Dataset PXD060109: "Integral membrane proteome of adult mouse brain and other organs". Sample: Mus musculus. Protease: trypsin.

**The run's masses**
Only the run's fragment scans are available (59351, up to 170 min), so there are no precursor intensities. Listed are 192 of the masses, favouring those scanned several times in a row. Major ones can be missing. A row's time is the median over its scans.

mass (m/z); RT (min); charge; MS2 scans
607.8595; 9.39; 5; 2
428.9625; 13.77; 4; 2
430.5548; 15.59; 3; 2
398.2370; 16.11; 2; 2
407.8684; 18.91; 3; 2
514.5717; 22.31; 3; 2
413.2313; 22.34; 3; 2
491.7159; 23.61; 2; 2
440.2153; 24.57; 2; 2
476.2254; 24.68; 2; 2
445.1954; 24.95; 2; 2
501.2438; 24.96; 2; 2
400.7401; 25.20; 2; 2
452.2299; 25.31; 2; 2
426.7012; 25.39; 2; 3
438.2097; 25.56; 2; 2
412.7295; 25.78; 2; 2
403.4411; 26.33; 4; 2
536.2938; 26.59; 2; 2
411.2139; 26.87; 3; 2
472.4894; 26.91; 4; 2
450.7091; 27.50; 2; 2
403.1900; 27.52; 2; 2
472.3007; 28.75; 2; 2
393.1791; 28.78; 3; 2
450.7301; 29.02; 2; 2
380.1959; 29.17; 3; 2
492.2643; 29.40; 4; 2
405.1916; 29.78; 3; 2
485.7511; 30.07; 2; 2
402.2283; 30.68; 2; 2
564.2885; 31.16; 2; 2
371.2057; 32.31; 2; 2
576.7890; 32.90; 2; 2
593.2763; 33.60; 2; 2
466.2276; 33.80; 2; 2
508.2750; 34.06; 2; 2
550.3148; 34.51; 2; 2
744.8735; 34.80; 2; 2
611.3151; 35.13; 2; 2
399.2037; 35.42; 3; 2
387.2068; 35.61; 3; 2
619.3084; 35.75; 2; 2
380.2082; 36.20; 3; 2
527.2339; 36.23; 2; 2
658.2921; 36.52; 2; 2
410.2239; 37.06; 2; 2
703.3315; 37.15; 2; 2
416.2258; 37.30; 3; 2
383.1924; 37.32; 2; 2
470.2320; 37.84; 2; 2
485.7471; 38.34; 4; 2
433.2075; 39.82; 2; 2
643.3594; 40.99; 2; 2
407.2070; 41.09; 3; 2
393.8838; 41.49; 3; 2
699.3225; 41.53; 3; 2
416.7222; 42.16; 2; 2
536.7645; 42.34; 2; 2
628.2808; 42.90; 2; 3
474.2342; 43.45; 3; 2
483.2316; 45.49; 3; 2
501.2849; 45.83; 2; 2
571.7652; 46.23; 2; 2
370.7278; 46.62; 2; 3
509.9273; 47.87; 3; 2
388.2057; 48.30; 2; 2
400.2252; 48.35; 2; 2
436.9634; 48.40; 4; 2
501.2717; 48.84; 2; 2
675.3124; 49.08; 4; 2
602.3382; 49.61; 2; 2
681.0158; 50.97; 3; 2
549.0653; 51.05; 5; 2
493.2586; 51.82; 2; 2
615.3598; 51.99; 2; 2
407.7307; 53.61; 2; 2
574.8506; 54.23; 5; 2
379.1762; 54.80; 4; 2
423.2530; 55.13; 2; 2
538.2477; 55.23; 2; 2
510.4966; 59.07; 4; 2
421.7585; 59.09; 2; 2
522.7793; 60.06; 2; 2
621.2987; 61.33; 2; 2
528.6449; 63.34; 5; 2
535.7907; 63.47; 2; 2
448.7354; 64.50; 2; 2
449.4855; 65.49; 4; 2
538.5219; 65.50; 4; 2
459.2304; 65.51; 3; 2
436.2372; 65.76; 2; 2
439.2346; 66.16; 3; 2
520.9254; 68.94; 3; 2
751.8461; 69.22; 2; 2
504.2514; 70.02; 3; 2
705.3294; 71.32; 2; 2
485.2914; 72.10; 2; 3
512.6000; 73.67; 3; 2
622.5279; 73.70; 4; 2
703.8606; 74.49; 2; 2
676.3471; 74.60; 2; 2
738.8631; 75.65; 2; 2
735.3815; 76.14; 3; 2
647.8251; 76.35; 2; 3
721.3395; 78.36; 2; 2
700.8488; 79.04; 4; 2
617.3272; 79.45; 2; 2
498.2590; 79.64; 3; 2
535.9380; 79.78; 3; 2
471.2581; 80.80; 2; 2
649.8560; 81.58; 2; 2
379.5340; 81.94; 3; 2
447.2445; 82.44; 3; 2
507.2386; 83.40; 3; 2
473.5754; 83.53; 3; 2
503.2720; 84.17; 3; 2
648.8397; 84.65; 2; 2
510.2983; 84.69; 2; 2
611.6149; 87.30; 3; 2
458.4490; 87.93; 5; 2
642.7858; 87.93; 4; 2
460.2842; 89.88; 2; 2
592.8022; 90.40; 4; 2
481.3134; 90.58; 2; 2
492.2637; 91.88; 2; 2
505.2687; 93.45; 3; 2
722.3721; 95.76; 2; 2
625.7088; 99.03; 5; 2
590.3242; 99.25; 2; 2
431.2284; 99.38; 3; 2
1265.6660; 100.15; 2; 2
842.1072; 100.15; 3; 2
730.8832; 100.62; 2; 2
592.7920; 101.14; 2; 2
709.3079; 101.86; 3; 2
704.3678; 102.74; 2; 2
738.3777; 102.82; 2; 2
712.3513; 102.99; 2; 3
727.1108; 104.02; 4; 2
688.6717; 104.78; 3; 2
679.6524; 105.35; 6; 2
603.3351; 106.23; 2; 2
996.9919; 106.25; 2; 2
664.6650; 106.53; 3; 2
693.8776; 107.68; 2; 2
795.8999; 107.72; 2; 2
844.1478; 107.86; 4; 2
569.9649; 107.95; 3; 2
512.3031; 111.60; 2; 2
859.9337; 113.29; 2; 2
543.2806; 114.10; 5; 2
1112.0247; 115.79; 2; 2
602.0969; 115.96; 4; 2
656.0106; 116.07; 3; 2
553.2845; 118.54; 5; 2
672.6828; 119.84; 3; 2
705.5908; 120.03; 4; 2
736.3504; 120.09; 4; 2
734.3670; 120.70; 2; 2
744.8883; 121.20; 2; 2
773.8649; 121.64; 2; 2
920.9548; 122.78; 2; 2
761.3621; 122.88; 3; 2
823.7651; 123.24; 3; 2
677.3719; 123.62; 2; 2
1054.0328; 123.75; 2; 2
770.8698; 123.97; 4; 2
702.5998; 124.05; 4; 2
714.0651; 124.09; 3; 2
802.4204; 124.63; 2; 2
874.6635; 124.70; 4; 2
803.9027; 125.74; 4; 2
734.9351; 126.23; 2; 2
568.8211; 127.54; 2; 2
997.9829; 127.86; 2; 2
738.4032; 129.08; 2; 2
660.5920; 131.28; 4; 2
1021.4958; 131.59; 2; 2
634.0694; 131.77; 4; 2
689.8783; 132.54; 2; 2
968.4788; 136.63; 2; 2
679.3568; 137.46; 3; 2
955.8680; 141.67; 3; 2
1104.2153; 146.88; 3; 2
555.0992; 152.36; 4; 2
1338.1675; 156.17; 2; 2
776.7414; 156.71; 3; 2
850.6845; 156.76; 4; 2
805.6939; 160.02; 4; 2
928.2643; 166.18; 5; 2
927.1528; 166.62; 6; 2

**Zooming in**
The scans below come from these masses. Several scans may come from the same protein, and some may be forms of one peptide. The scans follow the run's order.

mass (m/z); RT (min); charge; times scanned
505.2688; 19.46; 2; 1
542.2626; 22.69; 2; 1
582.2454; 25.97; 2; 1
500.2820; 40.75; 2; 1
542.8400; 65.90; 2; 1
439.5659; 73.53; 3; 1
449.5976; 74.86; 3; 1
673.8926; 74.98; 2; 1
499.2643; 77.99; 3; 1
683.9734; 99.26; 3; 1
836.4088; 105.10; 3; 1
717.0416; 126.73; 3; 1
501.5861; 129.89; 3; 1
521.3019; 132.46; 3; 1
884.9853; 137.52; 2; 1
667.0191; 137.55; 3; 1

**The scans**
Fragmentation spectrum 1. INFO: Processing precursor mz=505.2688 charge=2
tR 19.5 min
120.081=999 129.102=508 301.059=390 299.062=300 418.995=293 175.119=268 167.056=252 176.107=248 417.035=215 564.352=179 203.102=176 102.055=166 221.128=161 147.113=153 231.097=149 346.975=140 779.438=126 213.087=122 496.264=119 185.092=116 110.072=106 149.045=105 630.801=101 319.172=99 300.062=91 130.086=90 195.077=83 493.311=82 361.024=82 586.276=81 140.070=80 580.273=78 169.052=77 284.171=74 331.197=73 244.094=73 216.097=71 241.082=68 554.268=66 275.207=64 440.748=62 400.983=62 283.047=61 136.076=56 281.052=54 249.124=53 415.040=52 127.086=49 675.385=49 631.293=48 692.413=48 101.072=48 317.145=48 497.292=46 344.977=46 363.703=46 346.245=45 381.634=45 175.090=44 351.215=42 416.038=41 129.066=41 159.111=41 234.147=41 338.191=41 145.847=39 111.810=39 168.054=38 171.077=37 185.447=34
Plausible peptides: {"ETSQAFAKK": 0.99}
Annotation:
- 101.072: immonium Q
- 102.055: a1
- 120.081: immonium F
- 129.102: y1-H2O
- 130.086: y1-NH3
- 147.113: y1
- 203.102: a2
- 213.087: b2-H2O
- 231.097: b2
- 275.207: y2
- 317.145: int(TSQ)
- 338.191: y6-NH3++
- 346.245: y3
- 440.748: y8++
- 493.311: y4
- 496.264: parent-H2O++
- 564.352: y5
- 675.385: y6-NH3
- 692.413: y6
- 779.438: y7

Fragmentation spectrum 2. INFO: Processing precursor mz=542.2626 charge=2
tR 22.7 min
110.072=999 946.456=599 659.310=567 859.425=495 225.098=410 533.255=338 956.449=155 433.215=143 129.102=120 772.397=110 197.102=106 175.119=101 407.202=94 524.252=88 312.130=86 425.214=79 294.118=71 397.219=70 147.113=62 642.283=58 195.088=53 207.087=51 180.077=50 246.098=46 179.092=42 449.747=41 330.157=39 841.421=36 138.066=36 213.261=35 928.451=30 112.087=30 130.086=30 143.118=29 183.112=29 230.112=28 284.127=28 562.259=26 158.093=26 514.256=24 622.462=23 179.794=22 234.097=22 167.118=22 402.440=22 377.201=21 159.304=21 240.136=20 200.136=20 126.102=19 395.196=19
Plausible peptides: {"HSSLPEGGGSR": 0.99}
Annotation:
- 110.072: immonium H
- 112.087: immonium R-NH3
- 158.093: y1-NH3
- 175.119: y1
- 197.102: a2
- 207.087: b2-H2O
- 225.098: b2
- 294.118: b3-H2O
- 312.130: b3
- 330.157: y7++
- 397.219: a4
- 407.202: b4-H2O
- 425.214: b4
- 433.215: y5
- 533.255: parent-H2O++
- 562.259: y6
- 642.283: y7-NH3
- 659.310: y7
- 772.397: y8
- 841.421: y9-H2O
- 859.425: y9
- 928.451: y10-H2O
- 946.456: y10

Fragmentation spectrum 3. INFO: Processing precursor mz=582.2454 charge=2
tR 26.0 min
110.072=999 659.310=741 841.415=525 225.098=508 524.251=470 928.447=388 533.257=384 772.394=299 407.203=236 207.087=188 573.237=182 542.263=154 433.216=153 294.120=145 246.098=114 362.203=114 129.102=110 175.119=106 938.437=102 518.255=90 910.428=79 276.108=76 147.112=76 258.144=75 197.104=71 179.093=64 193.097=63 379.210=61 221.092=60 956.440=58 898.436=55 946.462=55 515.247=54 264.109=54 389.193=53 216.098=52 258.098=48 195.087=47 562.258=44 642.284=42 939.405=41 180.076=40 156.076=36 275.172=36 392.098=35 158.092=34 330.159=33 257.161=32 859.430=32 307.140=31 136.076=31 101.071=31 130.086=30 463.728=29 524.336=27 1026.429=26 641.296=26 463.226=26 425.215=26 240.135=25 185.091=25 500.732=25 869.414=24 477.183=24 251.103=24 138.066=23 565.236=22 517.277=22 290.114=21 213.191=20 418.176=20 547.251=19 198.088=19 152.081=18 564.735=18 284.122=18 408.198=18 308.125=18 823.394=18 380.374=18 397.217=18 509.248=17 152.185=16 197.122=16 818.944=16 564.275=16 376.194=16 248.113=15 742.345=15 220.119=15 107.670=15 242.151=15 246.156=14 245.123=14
Compared with scan 2, the neutral mass is about 79.97 Da heavier. Shared peaks include scan 2's b2, y1, y5, y6, y7, y7++ and y8. Shifted by that mass: that scan's b3 to 392.098, y10 to 1026.429.
Plausible peptides: {"HSS[Phospho]LPEGGGSR": 0.99}
Annotation:
- 110.072: immonium H
- 158.092: y1-NH3
- 175.119: y1
- 197.104: a2
- 207.087: b2-H2O
- 225.098: b2
- 245.123: y2-NH3
- 284.122: int(PEG)
- 294.120: b3-H3PO4
- 330.159: y7++
- 376.194: y4
- 392.098: b3
- 407.203: b4-H3PO4
- 433.216: y5
- 533.257: parent-H3PO4++
- 562.258: y6
- 573.237: parent-H2O++
- 641.296: y7-H2O
- 642.284: y7-NH3
- 659.310: y7
- 772.394: y8
- 841.415: y9-H3PO4
- 928.447: y10-H3PO4
- 1026.429: y10

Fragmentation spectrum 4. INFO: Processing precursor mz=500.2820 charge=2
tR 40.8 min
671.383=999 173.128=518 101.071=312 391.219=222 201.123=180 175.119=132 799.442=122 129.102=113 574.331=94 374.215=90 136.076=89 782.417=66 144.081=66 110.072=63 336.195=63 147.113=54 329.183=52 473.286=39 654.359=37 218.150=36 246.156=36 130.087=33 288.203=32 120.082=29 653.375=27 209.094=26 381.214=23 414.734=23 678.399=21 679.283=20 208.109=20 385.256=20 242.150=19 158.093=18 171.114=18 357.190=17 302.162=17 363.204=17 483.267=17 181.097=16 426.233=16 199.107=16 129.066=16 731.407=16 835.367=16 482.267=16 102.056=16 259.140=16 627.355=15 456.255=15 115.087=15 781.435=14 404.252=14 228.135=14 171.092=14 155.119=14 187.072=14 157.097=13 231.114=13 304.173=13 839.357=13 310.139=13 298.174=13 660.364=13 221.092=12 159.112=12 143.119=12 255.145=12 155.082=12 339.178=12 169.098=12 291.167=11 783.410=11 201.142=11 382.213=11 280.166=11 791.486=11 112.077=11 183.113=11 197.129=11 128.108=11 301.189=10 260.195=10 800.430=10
Plausible peptides: {"SLQPTVQAR": 0.99}
Annotation:
- 101.071: immonium Q
- 158.093: y1-NH3
- 171.114: int(PT-CO)
- 173.128: a2
- 175.119: y1
- 181.097: int(PT-H2O)
- 183.113: b2-H2O
- 199.107: int(PT)
- 201.123: b2
- 228.135: int(VQ)
- 242.150: int(LQ)
- 246.156: y2
- 280.166: int(PTV-H2O)
- 298.174: int(PTV)
- 301.189: a3
- 329.183: b3
- 336.195: y6++
- 357.190: y3-NH3
- 374.215: y3
- 391.219: y7-H2O++
- 426.233: b4
- 456.255: y4-NH3
- 473.286: y4
- 574.331: y5
- 653.375: y6-H2O
- 654.359: y6-NH3
- 671.383: y6
- 781.435: y7-H2O
- 782.417: y7-NH3
- 799.442: y7

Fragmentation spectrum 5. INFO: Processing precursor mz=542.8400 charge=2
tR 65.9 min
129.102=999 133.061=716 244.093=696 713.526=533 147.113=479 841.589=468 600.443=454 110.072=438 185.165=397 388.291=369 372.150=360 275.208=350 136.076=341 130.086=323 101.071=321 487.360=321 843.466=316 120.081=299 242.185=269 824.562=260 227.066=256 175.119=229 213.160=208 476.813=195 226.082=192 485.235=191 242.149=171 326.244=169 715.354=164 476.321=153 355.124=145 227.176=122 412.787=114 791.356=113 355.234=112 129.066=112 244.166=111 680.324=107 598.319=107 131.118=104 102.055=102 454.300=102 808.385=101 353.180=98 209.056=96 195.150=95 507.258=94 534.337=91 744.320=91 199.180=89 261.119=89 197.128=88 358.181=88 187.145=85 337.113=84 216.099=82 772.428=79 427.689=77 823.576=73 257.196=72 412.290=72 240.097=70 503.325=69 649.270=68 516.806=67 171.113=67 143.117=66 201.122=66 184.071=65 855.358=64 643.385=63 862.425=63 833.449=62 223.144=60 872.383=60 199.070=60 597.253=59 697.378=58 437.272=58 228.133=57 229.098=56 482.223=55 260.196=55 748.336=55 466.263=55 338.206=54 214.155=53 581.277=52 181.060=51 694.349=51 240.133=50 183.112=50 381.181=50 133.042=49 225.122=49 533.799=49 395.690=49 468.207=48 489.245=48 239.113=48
Plausible peptides: {"DQQLLVLKK": 0.99}
Annotation:
- 101.071: immonium Q
- 129.102: y1-H2O
- 130.086: y1-NH3
- 147.113: y1
- 216.099: a2
- 226.082: b2-H2O
- 227.066: b2-NH3
- 244.093: b2
- 257.196: y2-H2O
- 275.208: y2
- 326.244: int(LLV)
- 355.124: b3-NH3
- 355.234: int(QLL)
- 372.150: b3
- 388.291: y3
- 412.787: y7-NH3++
- 454.300: int(QLLV)
- 468.207: b4-NH3
- 476.813: y8-NH3++
- 485.235: b4
- 487.360: y4
- 598.319: b5
- 600.443: y5
- 713.526: y6
- 824.562: y7-NH3
- 841.589: y7

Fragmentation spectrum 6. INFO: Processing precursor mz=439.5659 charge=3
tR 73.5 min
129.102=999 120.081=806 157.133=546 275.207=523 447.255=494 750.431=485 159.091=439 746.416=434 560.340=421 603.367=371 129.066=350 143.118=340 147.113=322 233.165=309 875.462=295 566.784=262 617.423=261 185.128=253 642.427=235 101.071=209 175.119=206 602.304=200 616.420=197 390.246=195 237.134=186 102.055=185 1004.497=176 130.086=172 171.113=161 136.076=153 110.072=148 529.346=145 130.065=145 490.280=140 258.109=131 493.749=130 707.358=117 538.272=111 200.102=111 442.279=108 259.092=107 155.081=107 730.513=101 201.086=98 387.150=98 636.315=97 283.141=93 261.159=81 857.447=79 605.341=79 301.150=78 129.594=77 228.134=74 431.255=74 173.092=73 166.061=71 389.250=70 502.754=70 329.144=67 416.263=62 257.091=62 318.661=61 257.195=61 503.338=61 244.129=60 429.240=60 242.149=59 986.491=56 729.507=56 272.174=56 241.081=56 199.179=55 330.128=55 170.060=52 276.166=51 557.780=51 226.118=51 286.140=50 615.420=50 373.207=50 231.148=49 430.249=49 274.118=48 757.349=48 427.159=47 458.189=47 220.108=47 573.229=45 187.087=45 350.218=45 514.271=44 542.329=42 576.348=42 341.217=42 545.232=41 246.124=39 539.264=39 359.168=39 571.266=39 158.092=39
Plausible peptides: {"LAGAEEWLGDKK": 0.99}
Annotation:
- 102.055: immonium E
- 129.102: y1-H2O
- 129.594: y2-NH3++
- 130.086: y1-NH3
- 147.113: y1
- 157.133: a2
- 159.091: immonium W
- 185.128: b2
- 200.102: int(AGA)
- 242.149: b3
- 257.195: y2-H2O
- 258.109: int(GAE)
- 275.207: y2
- 286.140: int(LGD)
- 301.150: int(GDK)
- 329.144: int(AGAE)
- 330.128: int(AEE)
- 373.207: y3-NH3
- 387.150: int(GAEE)
- 429.240: y4-H2O
- 447.255: y4
- 493.749: y8-H2O++
- 502.754: y8++
- 538.272: y9++
- 542.329: y5-H2O
- 557.780: y10-H2O++
- 560.340: y5
- 566.784: y10++
- 571.266: b6
- 602.304: y11++
- 746.416: y6
- 757.349: b7
- 857.447: y7-H2O
- 875.462: y7
- 986.491: y8-H2O
- 1004.497: y8

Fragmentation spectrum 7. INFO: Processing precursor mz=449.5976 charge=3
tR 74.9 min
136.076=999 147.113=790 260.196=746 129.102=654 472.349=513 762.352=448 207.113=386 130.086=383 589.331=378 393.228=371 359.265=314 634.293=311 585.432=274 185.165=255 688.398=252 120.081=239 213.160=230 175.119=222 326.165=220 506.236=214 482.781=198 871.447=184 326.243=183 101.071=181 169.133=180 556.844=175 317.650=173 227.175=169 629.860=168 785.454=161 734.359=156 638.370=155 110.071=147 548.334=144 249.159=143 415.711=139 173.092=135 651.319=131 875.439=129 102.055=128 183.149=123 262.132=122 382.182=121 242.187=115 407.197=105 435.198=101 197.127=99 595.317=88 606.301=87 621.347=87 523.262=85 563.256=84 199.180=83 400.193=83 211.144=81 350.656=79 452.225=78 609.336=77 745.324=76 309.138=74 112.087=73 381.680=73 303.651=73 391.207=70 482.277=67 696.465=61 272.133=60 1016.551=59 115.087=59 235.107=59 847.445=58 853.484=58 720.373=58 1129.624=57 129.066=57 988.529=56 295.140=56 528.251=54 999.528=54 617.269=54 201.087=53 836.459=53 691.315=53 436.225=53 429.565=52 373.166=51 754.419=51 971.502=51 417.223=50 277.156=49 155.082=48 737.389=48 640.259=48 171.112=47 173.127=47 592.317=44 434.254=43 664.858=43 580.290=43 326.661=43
Plausible peptides: {"AYRDQQLLVLK": 0.99}
Annotation:
- 101.071: immonium Q
- 112.087: immonium R-NH3
- 129.102: y1-H2O
- 130.086: y1-NH3
- 136.076: immonium Y
- 147.113: y1
- 185.165: int(LV-CO)
- 199.180: int(LL-CO)
- 207.113: a2
- 213.160: int(LV)
- 227.175: int(LL)
- 235.107: b2
- 242.187: y2-H2O
- 260.196: y2
- 272.133: int(RD)
- 309.138: b5-NH3++
- 317.650: b5++
- 326.243: int(LLV)
- 359.265: y3
- 373.166: b6-NH3++
- 381.680: b6++
- 391.207: b3
- 400.193: int(RDQ)
- 435.198: int(YRD)
- 472.349: y4
- 506.236: b4
- 528.251: int(RDQQ)
- 548.334: y9-NH3++
- 556.844: y9++
- 563.256: int(YRDQ)
- 585.432: y5
- 606.301: a5
- 617.269: b5-NH3
- 629.860: y10-NH3++
- 634.293: b5
- 638.370: y10++
- 696.465: y6-NH3
- 734.359: a6
- 745.324: b6-NH3
- 762.352: b6
- 847.445: a7
- 875.439: b7
- 971.502: b8-NH3

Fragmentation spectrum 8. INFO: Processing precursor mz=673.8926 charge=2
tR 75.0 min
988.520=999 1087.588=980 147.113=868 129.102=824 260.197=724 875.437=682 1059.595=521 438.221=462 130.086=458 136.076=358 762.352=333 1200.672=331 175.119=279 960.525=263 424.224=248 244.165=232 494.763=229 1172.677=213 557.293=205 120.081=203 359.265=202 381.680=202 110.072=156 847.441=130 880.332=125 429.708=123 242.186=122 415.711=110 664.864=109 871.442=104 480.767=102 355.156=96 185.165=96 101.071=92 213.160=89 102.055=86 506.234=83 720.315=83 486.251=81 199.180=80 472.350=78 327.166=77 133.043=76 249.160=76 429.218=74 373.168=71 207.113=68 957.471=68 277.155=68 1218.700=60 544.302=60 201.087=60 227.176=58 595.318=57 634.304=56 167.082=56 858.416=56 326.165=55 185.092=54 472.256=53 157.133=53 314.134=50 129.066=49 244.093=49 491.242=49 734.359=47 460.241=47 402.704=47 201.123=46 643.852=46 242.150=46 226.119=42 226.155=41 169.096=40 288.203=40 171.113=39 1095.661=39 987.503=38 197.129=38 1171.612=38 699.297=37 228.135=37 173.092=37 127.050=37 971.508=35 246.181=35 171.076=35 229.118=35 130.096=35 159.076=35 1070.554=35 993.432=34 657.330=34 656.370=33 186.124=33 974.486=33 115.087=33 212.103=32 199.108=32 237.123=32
Same neutral mass as scan 7, in a different charge state and at about the same time. The peaks in common include that scan's b4, b6, b6++, b7, y1, y2, y3 and y4.
Plausible peptides: {"AYRDQQLLVLK": 0.99}
Annotation:
- 101.071: immonium Q
- 129.102: y1-H2O
- 130.086: y1-NH3
- 136.076: immonium Y
- 147.113: y1
- 185.165: int(LV-CO)
- 199.180: int(LL-CO)
- 207.113: a2
- 213.160: int(LV)
- 227.176: int(LL)
- 242.150: int(QL)
- 242.186: y2-H2O
- 244.093: int(DQ)
- 260.197: y2
- 359.265: y3
- 373.168: b6-NH3++
- 381.680: b6++
- 429.218: b7-H2O++
- 429.708: b7-NH3++
- 438.221: b7++
- 472.350: y4
- 486.251: b8-NH3++
- 494.763: b8++
- 506.234: b4
- 544.302: b9++
- 734.359: a6
- 762.352: b6
- 847.441: a7
- 858.416: b7-NH3
- 875.437: b7
- 960.525: a8
- 988.520: b8
- 1059.595: a9
- 1070.554: b9-NH3
- 1087.588: b9
- 1172.677: a10
- 1200.672: b10

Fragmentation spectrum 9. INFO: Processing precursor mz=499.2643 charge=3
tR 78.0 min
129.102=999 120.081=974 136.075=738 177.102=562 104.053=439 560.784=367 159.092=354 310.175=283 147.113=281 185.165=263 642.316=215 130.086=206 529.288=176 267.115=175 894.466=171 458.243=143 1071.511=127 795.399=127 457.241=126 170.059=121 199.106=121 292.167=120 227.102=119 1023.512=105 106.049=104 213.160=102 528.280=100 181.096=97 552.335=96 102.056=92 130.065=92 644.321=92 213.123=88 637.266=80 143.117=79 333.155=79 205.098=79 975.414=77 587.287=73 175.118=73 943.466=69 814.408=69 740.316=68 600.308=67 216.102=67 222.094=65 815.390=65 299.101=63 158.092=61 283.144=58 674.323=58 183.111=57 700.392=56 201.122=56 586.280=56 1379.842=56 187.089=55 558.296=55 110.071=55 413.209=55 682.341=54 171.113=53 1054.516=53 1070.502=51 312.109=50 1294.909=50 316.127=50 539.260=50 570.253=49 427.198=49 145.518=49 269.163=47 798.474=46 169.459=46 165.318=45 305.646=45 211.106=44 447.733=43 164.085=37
Plausible peptides: {"LVYPEVEESKFR": 0.99}
Annotation:
- 102.056: immonium E
- 120.081: immonium F
- 136.075: immonium Y
- 158.092: y1-NH3
- 175.118: y1
- 185.165: a2
- 213.160: b2
- 269.163: y4++
- 447.733: y7++
- 560.784: y9++
- 642.316: y10++
- 795.399: y6
- 894.466: y7
- 1023.512: y8

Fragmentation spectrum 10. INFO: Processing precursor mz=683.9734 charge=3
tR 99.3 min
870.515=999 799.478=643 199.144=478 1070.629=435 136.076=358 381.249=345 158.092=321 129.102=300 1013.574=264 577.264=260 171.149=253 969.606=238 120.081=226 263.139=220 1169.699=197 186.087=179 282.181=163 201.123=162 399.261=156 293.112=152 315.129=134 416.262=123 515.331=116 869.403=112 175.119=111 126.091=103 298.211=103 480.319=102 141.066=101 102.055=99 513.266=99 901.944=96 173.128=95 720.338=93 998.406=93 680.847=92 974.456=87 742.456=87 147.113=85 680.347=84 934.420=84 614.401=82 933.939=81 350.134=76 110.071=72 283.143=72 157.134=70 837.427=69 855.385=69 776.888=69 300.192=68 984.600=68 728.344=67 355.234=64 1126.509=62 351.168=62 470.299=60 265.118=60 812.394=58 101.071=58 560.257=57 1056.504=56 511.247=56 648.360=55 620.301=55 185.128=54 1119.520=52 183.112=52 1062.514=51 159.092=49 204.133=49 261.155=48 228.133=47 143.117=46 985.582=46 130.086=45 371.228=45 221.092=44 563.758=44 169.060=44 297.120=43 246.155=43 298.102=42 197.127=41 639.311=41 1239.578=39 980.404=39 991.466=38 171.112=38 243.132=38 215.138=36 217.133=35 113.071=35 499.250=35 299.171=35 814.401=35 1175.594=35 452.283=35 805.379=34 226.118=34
Plausible peptides: {"YGEINFEDLNSEQSYNK": 0.90}
Annotation:
- 101.071: immonium Q
- 102.055: immonium E
- 120.081: immonium F
- 129.102: y1-H2O
- 130.086: y1-NH3
- 136.076: immonium Y
- 147.113: y1
- 221.092: b2
- 261.155: y2
- 350.134: b3
- 511.247: y4
- 577.264: b5
- 639.311: y5
- 855.385: y7
Further peaks fit a co-eluting peptide: VVVTVAGQVVGLAR (2+, m/z 684.42): y1 175.119, b2 199.144, y2 246.155, b3 298.211, b4 399.261, y4 416.262, y5 515.331, y6 614.401, y7 742.456, y8 799.478, y9 870.515, y11 1070.629, y12 1169.699

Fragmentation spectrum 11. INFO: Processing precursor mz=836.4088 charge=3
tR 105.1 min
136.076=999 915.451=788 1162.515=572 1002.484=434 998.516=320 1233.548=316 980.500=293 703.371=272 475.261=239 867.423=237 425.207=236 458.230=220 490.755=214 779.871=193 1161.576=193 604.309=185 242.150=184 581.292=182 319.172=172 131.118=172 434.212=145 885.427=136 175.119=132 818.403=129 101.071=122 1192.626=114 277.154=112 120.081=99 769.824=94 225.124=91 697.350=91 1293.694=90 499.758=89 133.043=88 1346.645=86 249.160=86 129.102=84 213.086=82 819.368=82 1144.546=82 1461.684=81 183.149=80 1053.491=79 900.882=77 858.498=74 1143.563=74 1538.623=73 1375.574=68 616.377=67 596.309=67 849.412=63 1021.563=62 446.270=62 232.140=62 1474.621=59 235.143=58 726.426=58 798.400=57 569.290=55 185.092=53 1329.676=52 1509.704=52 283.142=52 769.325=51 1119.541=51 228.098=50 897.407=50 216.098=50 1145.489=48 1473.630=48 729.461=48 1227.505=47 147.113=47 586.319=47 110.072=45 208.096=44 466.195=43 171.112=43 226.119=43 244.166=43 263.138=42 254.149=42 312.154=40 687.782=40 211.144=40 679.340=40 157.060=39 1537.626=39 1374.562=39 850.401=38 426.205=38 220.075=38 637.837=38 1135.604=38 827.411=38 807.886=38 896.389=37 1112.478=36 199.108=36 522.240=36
Plausible peptides: {"TPLEGAQTSIYLAC[Carbamidomethyl]SPDVEGVSGR": 0.98}
Annotation:
- 101.071: immonium Q
- 133.043: immonium C(cam)
- 136.076: immonium Y
- 171.112: a2
- 175.119: y1
- 183.149: int(PL-CO)
- 185.092: int(SP)
- 199.108: b2
- 211.144: int(PL)
- 213.086: int(PD)
- 232.140: y2
- 249.160: int(IY-CO)
- 277.154: int(IY)
- 312.154: int(PDV)
- 319.172: y3
- 458.230: y9++
- 475.261: y5
- 569.290: b6
- 604.309: y6
- 679.340: b7-H2O
- 697.350: b7
- 703.371: y7
- 798.400: b8
- 818.403: y8
- 867.423: b9-H2O
- 885.427: b9
- 915.451: y9
- 980.500: b10-H2O
- 998.516: b10
- 1002.484: y10
- 1143.563: b11-H2O
- 1144.546: b11-NH3
- 1145.489: y11-NH3
- 1161.576: b11
- 1162.515: y11
- 1233.548: y12
- 1346.645: y13
- 1509.704: y14

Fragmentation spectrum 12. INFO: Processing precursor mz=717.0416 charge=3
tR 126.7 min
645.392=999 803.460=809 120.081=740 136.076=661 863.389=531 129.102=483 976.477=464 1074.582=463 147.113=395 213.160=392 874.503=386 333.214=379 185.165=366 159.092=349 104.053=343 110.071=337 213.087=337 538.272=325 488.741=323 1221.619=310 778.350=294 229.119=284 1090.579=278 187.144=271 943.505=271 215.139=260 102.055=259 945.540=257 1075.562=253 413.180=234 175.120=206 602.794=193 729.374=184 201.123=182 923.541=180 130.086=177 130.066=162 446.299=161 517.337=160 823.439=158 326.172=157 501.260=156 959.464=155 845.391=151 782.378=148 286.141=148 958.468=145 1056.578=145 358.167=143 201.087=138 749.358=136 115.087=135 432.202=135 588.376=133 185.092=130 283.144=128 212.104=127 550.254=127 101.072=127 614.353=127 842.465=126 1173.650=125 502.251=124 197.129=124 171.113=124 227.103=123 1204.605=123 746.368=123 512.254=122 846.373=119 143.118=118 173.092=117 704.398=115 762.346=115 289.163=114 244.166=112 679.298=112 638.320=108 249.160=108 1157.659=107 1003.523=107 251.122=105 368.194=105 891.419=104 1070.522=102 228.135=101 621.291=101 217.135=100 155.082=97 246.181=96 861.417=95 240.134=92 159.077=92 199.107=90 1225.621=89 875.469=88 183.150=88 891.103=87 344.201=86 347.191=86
Plausible peptides: {"LTYGDAQNLVEAASAGAAISVK": 0.99}
Annotation:
- 101.072: immonium Q
- 102.055: immonium E
- 129.102: y1-H2O
- 130.086: y1-NH3
- 136.076: immonium Y
- 147.113: y1
- 187.144: a2
- 197.129: b2-H2O
- 215.139: b2
- 246.181: y2
- 333.214: y3
- 446.299: y4
- 517.337: y5
- 550.254: b5
- 588.376: y6
- 621.291: b6
- 645.392: y7
- 749.358: b7
- 803.460: y9
- 845.391: b8-H2O
- 846.373: b8-NH3
- 863.389: b8
- 874.503: y10
- 945.540: y11
- 958.468: b9-H2O
- 959.464: b9-NH3
- 976.477: b9
- 1056.578: y12-H2O
- 1074.582: y12
- 1075.562: b10
- 1173.650: y13
- 1204.605: b11

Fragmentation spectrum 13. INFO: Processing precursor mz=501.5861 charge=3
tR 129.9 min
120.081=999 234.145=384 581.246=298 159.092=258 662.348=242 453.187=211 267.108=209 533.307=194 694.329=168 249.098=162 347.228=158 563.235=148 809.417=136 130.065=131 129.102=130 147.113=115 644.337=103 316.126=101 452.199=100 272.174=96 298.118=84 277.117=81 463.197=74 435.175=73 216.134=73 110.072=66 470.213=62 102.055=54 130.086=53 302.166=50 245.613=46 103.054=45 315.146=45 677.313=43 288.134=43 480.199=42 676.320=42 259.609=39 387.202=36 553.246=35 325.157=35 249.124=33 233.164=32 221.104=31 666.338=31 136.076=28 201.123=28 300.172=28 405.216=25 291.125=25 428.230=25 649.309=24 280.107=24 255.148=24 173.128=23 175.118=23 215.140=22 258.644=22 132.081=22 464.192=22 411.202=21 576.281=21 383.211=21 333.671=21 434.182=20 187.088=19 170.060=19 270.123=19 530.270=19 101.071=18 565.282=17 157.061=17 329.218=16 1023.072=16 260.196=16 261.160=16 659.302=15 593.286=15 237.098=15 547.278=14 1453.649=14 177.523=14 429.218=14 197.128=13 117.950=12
Plausible peptides: {"EHWQLFEWISK": 0.99}
Annotation:
- 101.071: immonium Q
- 102.055: a1
- 110.072: immonium H
- 120.081: immonium F
- 129.102: y1-H2O
- 130.086: y1-NH3
- 147.113: y1
- 159.092: immonium W
- 173.128: int(IS-CO)
- 201.123: int(IS)
- 216.134: y2-H2O
- 233.164: int(LF-CO)
- 234.145: y2
- 249.098: b2-H2O
- 249.124: int(FE-CO)
- 258.644: y4-NH3++
- 261.160: int(LF)
- 267.108: b2
- 272.174: int(WI-CO)
- 277.117: int(FE)
- 288.134: int(EW-CO)
- 291.125: b4++
- 298.118: int(EW-H2O)
- 300.172: int(WI)
- 315.146: int(WQ)
- 316.126: int(EW)
- 329.218: y3-H2O
- 347.228: y3
- 387.202: int(WIS)
- 405.216: y6++
- 428.230: int(WQL)
- 435.175: b3-H2O
- 453.187: b3
- 463.197: int(FEW)
- 533.307: y4
- 563.235: b4-H2O
- 576.281: int(LFEW)
- 581.246: b4
- 644.337: y5-H2O
- 662.348: y5
- 666.338: a5
- 676.320: b5-H2O
- 694.329: b5
- 809.417: y6

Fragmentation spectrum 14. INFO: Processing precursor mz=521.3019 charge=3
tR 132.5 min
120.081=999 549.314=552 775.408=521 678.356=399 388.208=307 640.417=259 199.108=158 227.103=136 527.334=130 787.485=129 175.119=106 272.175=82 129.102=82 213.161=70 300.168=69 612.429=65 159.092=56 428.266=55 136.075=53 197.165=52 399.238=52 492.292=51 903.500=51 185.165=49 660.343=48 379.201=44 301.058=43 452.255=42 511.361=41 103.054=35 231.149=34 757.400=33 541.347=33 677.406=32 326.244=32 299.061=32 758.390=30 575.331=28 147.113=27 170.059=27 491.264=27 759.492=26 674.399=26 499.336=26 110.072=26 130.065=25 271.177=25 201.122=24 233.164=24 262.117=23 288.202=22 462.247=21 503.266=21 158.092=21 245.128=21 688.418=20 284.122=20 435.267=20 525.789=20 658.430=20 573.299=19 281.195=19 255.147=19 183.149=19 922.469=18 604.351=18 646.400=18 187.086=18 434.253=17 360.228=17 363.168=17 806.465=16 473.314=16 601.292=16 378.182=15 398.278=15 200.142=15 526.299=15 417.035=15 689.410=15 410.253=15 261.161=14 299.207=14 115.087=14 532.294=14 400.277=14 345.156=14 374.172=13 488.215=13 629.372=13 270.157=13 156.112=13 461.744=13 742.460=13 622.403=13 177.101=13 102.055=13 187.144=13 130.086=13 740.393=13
Plausible peptides: {"KWIVLFPEGGFLR": 0.99}
Annotation:
- 102.055: immonium E
- 120.081: immonium F
- 158.092: b2++
- 159.092: immonium W
- 175.119: y1
- 185.165: int(IV-CO)
- 199.108: int(PE-CO)
- 213.161: int(IV)
- 227.103: int(PE)
- 233.164: int(LF-CO)
- 245.128: int(FP)
- 261.161: int(LF)
- 262.117: int(GGF)
- 271.177: y2-NH3
- 272.175: int(WI-CO)
- 284.122: int(PEG)
- 288.202: y2
- 300.168: int(WI)
- 326.244: int(IVL)
- 360.228: int(VLF)
- 374.172: int(FPE)
- 379.201: y7-H2O++
- 388.208: y7++
- 399.238: int(WIV)
- 410.253: b3-H2O
- 428.266: b3
- 435.267: y3
- 461.744: y8++
- 473.314: int(IVLF)
- 488.215: int(PEGGF)
- 492.292: y4
- 499.336: a4
- 527.334: b4
- 549.314: y5
- 622.403: b5-H2O
- 640.417: b5
- 660.343: y6-H2O
- 678.356: y6
- 757.400: y7-H2O
- 759.492: a6
- 775.408: y7
- 787.485: b6
- 922.469: y8

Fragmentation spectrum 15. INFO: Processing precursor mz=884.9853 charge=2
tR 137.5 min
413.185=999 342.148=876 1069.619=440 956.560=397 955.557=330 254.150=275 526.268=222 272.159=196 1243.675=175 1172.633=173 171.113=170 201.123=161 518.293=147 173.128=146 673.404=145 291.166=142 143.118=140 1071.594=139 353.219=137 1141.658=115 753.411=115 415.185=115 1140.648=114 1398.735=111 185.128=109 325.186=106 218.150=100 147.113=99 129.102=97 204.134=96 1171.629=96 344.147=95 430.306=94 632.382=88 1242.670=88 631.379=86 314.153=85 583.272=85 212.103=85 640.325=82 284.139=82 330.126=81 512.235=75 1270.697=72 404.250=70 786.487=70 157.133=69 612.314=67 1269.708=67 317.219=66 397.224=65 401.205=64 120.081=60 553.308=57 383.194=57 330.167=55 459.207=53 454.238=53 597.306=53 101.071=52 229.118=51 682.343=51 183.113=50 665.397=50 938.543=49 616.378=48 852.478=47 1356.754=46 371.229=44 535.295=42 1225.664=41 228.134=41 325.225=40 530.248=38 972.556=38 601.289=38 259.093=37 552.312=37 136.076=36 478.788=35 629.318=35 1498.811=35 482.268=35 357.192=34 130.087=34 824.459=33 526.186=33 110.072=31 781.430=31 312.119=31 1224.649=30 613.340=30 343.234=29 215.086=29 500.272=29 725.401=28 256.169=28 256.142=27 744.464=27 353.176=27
Plausible peptides: {"AVTVEEAPWLGWIVAK": 0.99}
Annotation:
- 129.102: y1-H2O
- 130.087: y1-NH3
- 143.118: a2
- 147.113: y1
- 171.113: b2
- 201.123: y2-NH3
- 218.150: y2
- 254.150: b3-H2O
- 272.159: b3
- 312.119: int(EEA-H2O)
- 317.219: y3
- 330.126: int(EEA)
- 330.167: int(TVE)
- 343.234: a4
- 353.219: b4-H2O
- 357.192: int(WLG)
- 371.229: b4
- 397.224: int(PWL)
- 430.306: y4
- 459.207: int(TVEE)
- 482.268: b5-H2O
- 500.272: b5
- 616.378: y5
- 629.318: b6
- 640.325: int(PWLGW)
- 673.404: y6
- 682.343: b7-H2O
- 753.411: int(PWLGWI)
- 786.487: y7
- 972.556: y8
- 1069.619: y9
- 1140.648: y10
- 1141.658: y10 isotope
- 1269.708: y11
- 1398.735: y12

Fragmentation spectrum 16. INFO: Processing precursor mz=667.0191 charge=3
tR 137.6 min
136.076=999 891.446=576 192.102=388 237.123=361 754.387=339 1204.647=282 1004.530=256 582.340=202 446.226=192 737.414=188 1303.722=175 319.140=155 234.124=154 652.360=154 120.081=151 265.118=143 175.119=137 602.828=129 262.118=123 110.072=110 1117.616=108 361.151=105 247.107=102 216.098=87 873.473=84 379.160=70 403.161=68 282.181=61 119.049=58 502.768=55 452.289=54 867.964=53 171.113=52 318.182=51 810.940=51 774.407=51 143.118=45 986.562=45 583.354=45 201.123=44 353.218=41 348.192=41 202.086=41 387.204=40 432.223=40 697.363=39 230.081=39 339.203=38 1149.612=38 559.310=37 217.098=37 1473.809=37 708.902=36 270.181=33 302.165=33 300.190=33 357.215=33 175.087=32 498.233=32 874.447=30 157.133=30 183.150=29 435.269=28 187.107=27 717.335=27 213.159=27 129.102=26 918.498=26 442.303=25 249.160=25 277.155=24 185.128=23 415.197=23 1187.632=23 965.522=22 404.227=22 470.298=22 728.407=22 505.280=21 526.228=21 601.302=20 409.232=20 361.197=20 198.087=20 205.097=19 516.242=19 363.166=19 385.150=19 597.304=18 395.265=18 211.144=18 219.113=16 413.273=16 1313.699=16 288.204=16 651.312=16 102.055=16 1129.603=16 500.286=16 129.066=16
Plausible peptides: {"YTNFGIVSLIHGDFFIR": 0.99}
Annotation:
- 110.072: immonium H
- 120.081: immonium F
- 136.076: immonium Y
- 143.118: int(GI-CO)
- 171.113: int(GI)
- 175.119: y1
- 187.107: int(VS)
- 198.087: int(TN-H2O)
- 201.123: int(SL)
- 205.097: int(FG)
- 213.159: int(IV)
- 216.098: int(TN)
- 234.124: int(NF-CO)
- 237.123: a2
- 247.107: b2-H2O
- 262.118: int(NF)
- 265.118: b2
- 270.181: int(GIV)
- 282.181: int(IVS-H2O)
- 288.204: y2
- 300.190: int(IVS)
- 318.182: int(FGI)
- 319.140: int(NFG)
- 357.215: int(GIVS)
- 361.151: b3-H2O
- 363.166: int(TNF)
- 379.160: b3
- 413.273: int(IVSL)
- 432.223: int(NFGI)
- 435.269: y3
- 446.226: y7++
- 498.233: a4
- 502.768: y8++
- 526.228: b4
- 559.310: y9++
- 582.340: y4
- 602.828: y10++
- 652.360: y11++
- 697.363: y5
- 708.902: y12++
- 728.407: y13-H2O++
- 737.414: y13++
- 754.387: y6
- 810.940: y14++
- 867.964: y15++
- 891.446: y7
- 918.498: y16++
- 1004.530: y8
- 1117.616: y9
- 1187.632: y10-NH3
- 1204.647: y10
- 1303.722: y11
- 1473.809: y13
Further peaks fit a co-eluting peptide: ALYLVNWIWR (2+, m/z 667.37): b2 185.128, b3 348.192, y2 361.197, y5 774.407, y6 873.473, y7 986.562, y8 1149.612

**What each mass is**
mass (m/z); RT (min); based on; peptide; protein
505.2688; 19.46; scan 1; ETSQAFAKK; Lpgat1
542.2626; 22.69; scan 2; HSSLPEGGGSR; Slc28a1
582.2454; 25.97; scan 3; HSS[Phospho]LPEGGGSR; Slc28a1
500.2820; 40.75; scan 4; SLQPTVQAR; Slc28a1
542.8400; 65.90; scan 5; DQQLLVLKK; Lpgat1
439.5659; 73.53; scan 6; LAGAEEWLGDKK; Slc28a1
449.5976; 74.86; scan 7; AYRDQQLLVLK; Lpgat1
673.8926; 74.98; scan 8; AYRDQQLLVLK; Lpgat1
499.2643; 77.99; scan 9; LVYPEVEESKFR; Slc28a1
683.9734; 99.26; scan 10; YGEINFEDLNSEQSYNK; Rdh14
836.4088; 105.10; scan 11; TPLEGAQTSIYLAC[Carbamidomethyl]SPDVEGVSGR; Rdh14
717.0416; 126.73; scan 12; LTYGDAQNLVEAASAGAAISVK; Slc28a1
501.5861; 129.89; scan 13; EHWQLFEWISK; Slc28a1
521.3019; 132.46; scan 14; KWIVLFPEGGFLR; Lpgat1
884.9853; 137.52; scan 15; AVTVEEAPWLGWIVAK; Lpgat1
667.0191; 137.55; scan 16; YTNFGIVSLIHGDFFIR; Lpgat1

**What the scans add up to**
- Scans 1, 5, 7, 8, 14, 15 and 16: 6 peptides of Acyl-CoA:lysophosphatidylglycerol acyltransferase 1 (Lpgat1, Q91YX5). These scans cover residues 2-17, 134-150, 154-165, 177-189 and 193-201 of its 370 residues.
- Scans 2, 3, 4, 6, 9, 12 and 13: 6 peptides of Sodium/nucleoside cotransporter 1 (Slc28a1, E9PXX9). These scans cover residues 41-51, 64-72, 77-87, 384-395, 402-423 and 512-523 of its 648 residues.
- Scans 10 and 11: 2 peptides of Retinol dehydrogenase 14 (Rdh14, Q9ERI6). These scans cover residues 195-211 and 276-299 of its 334 residues.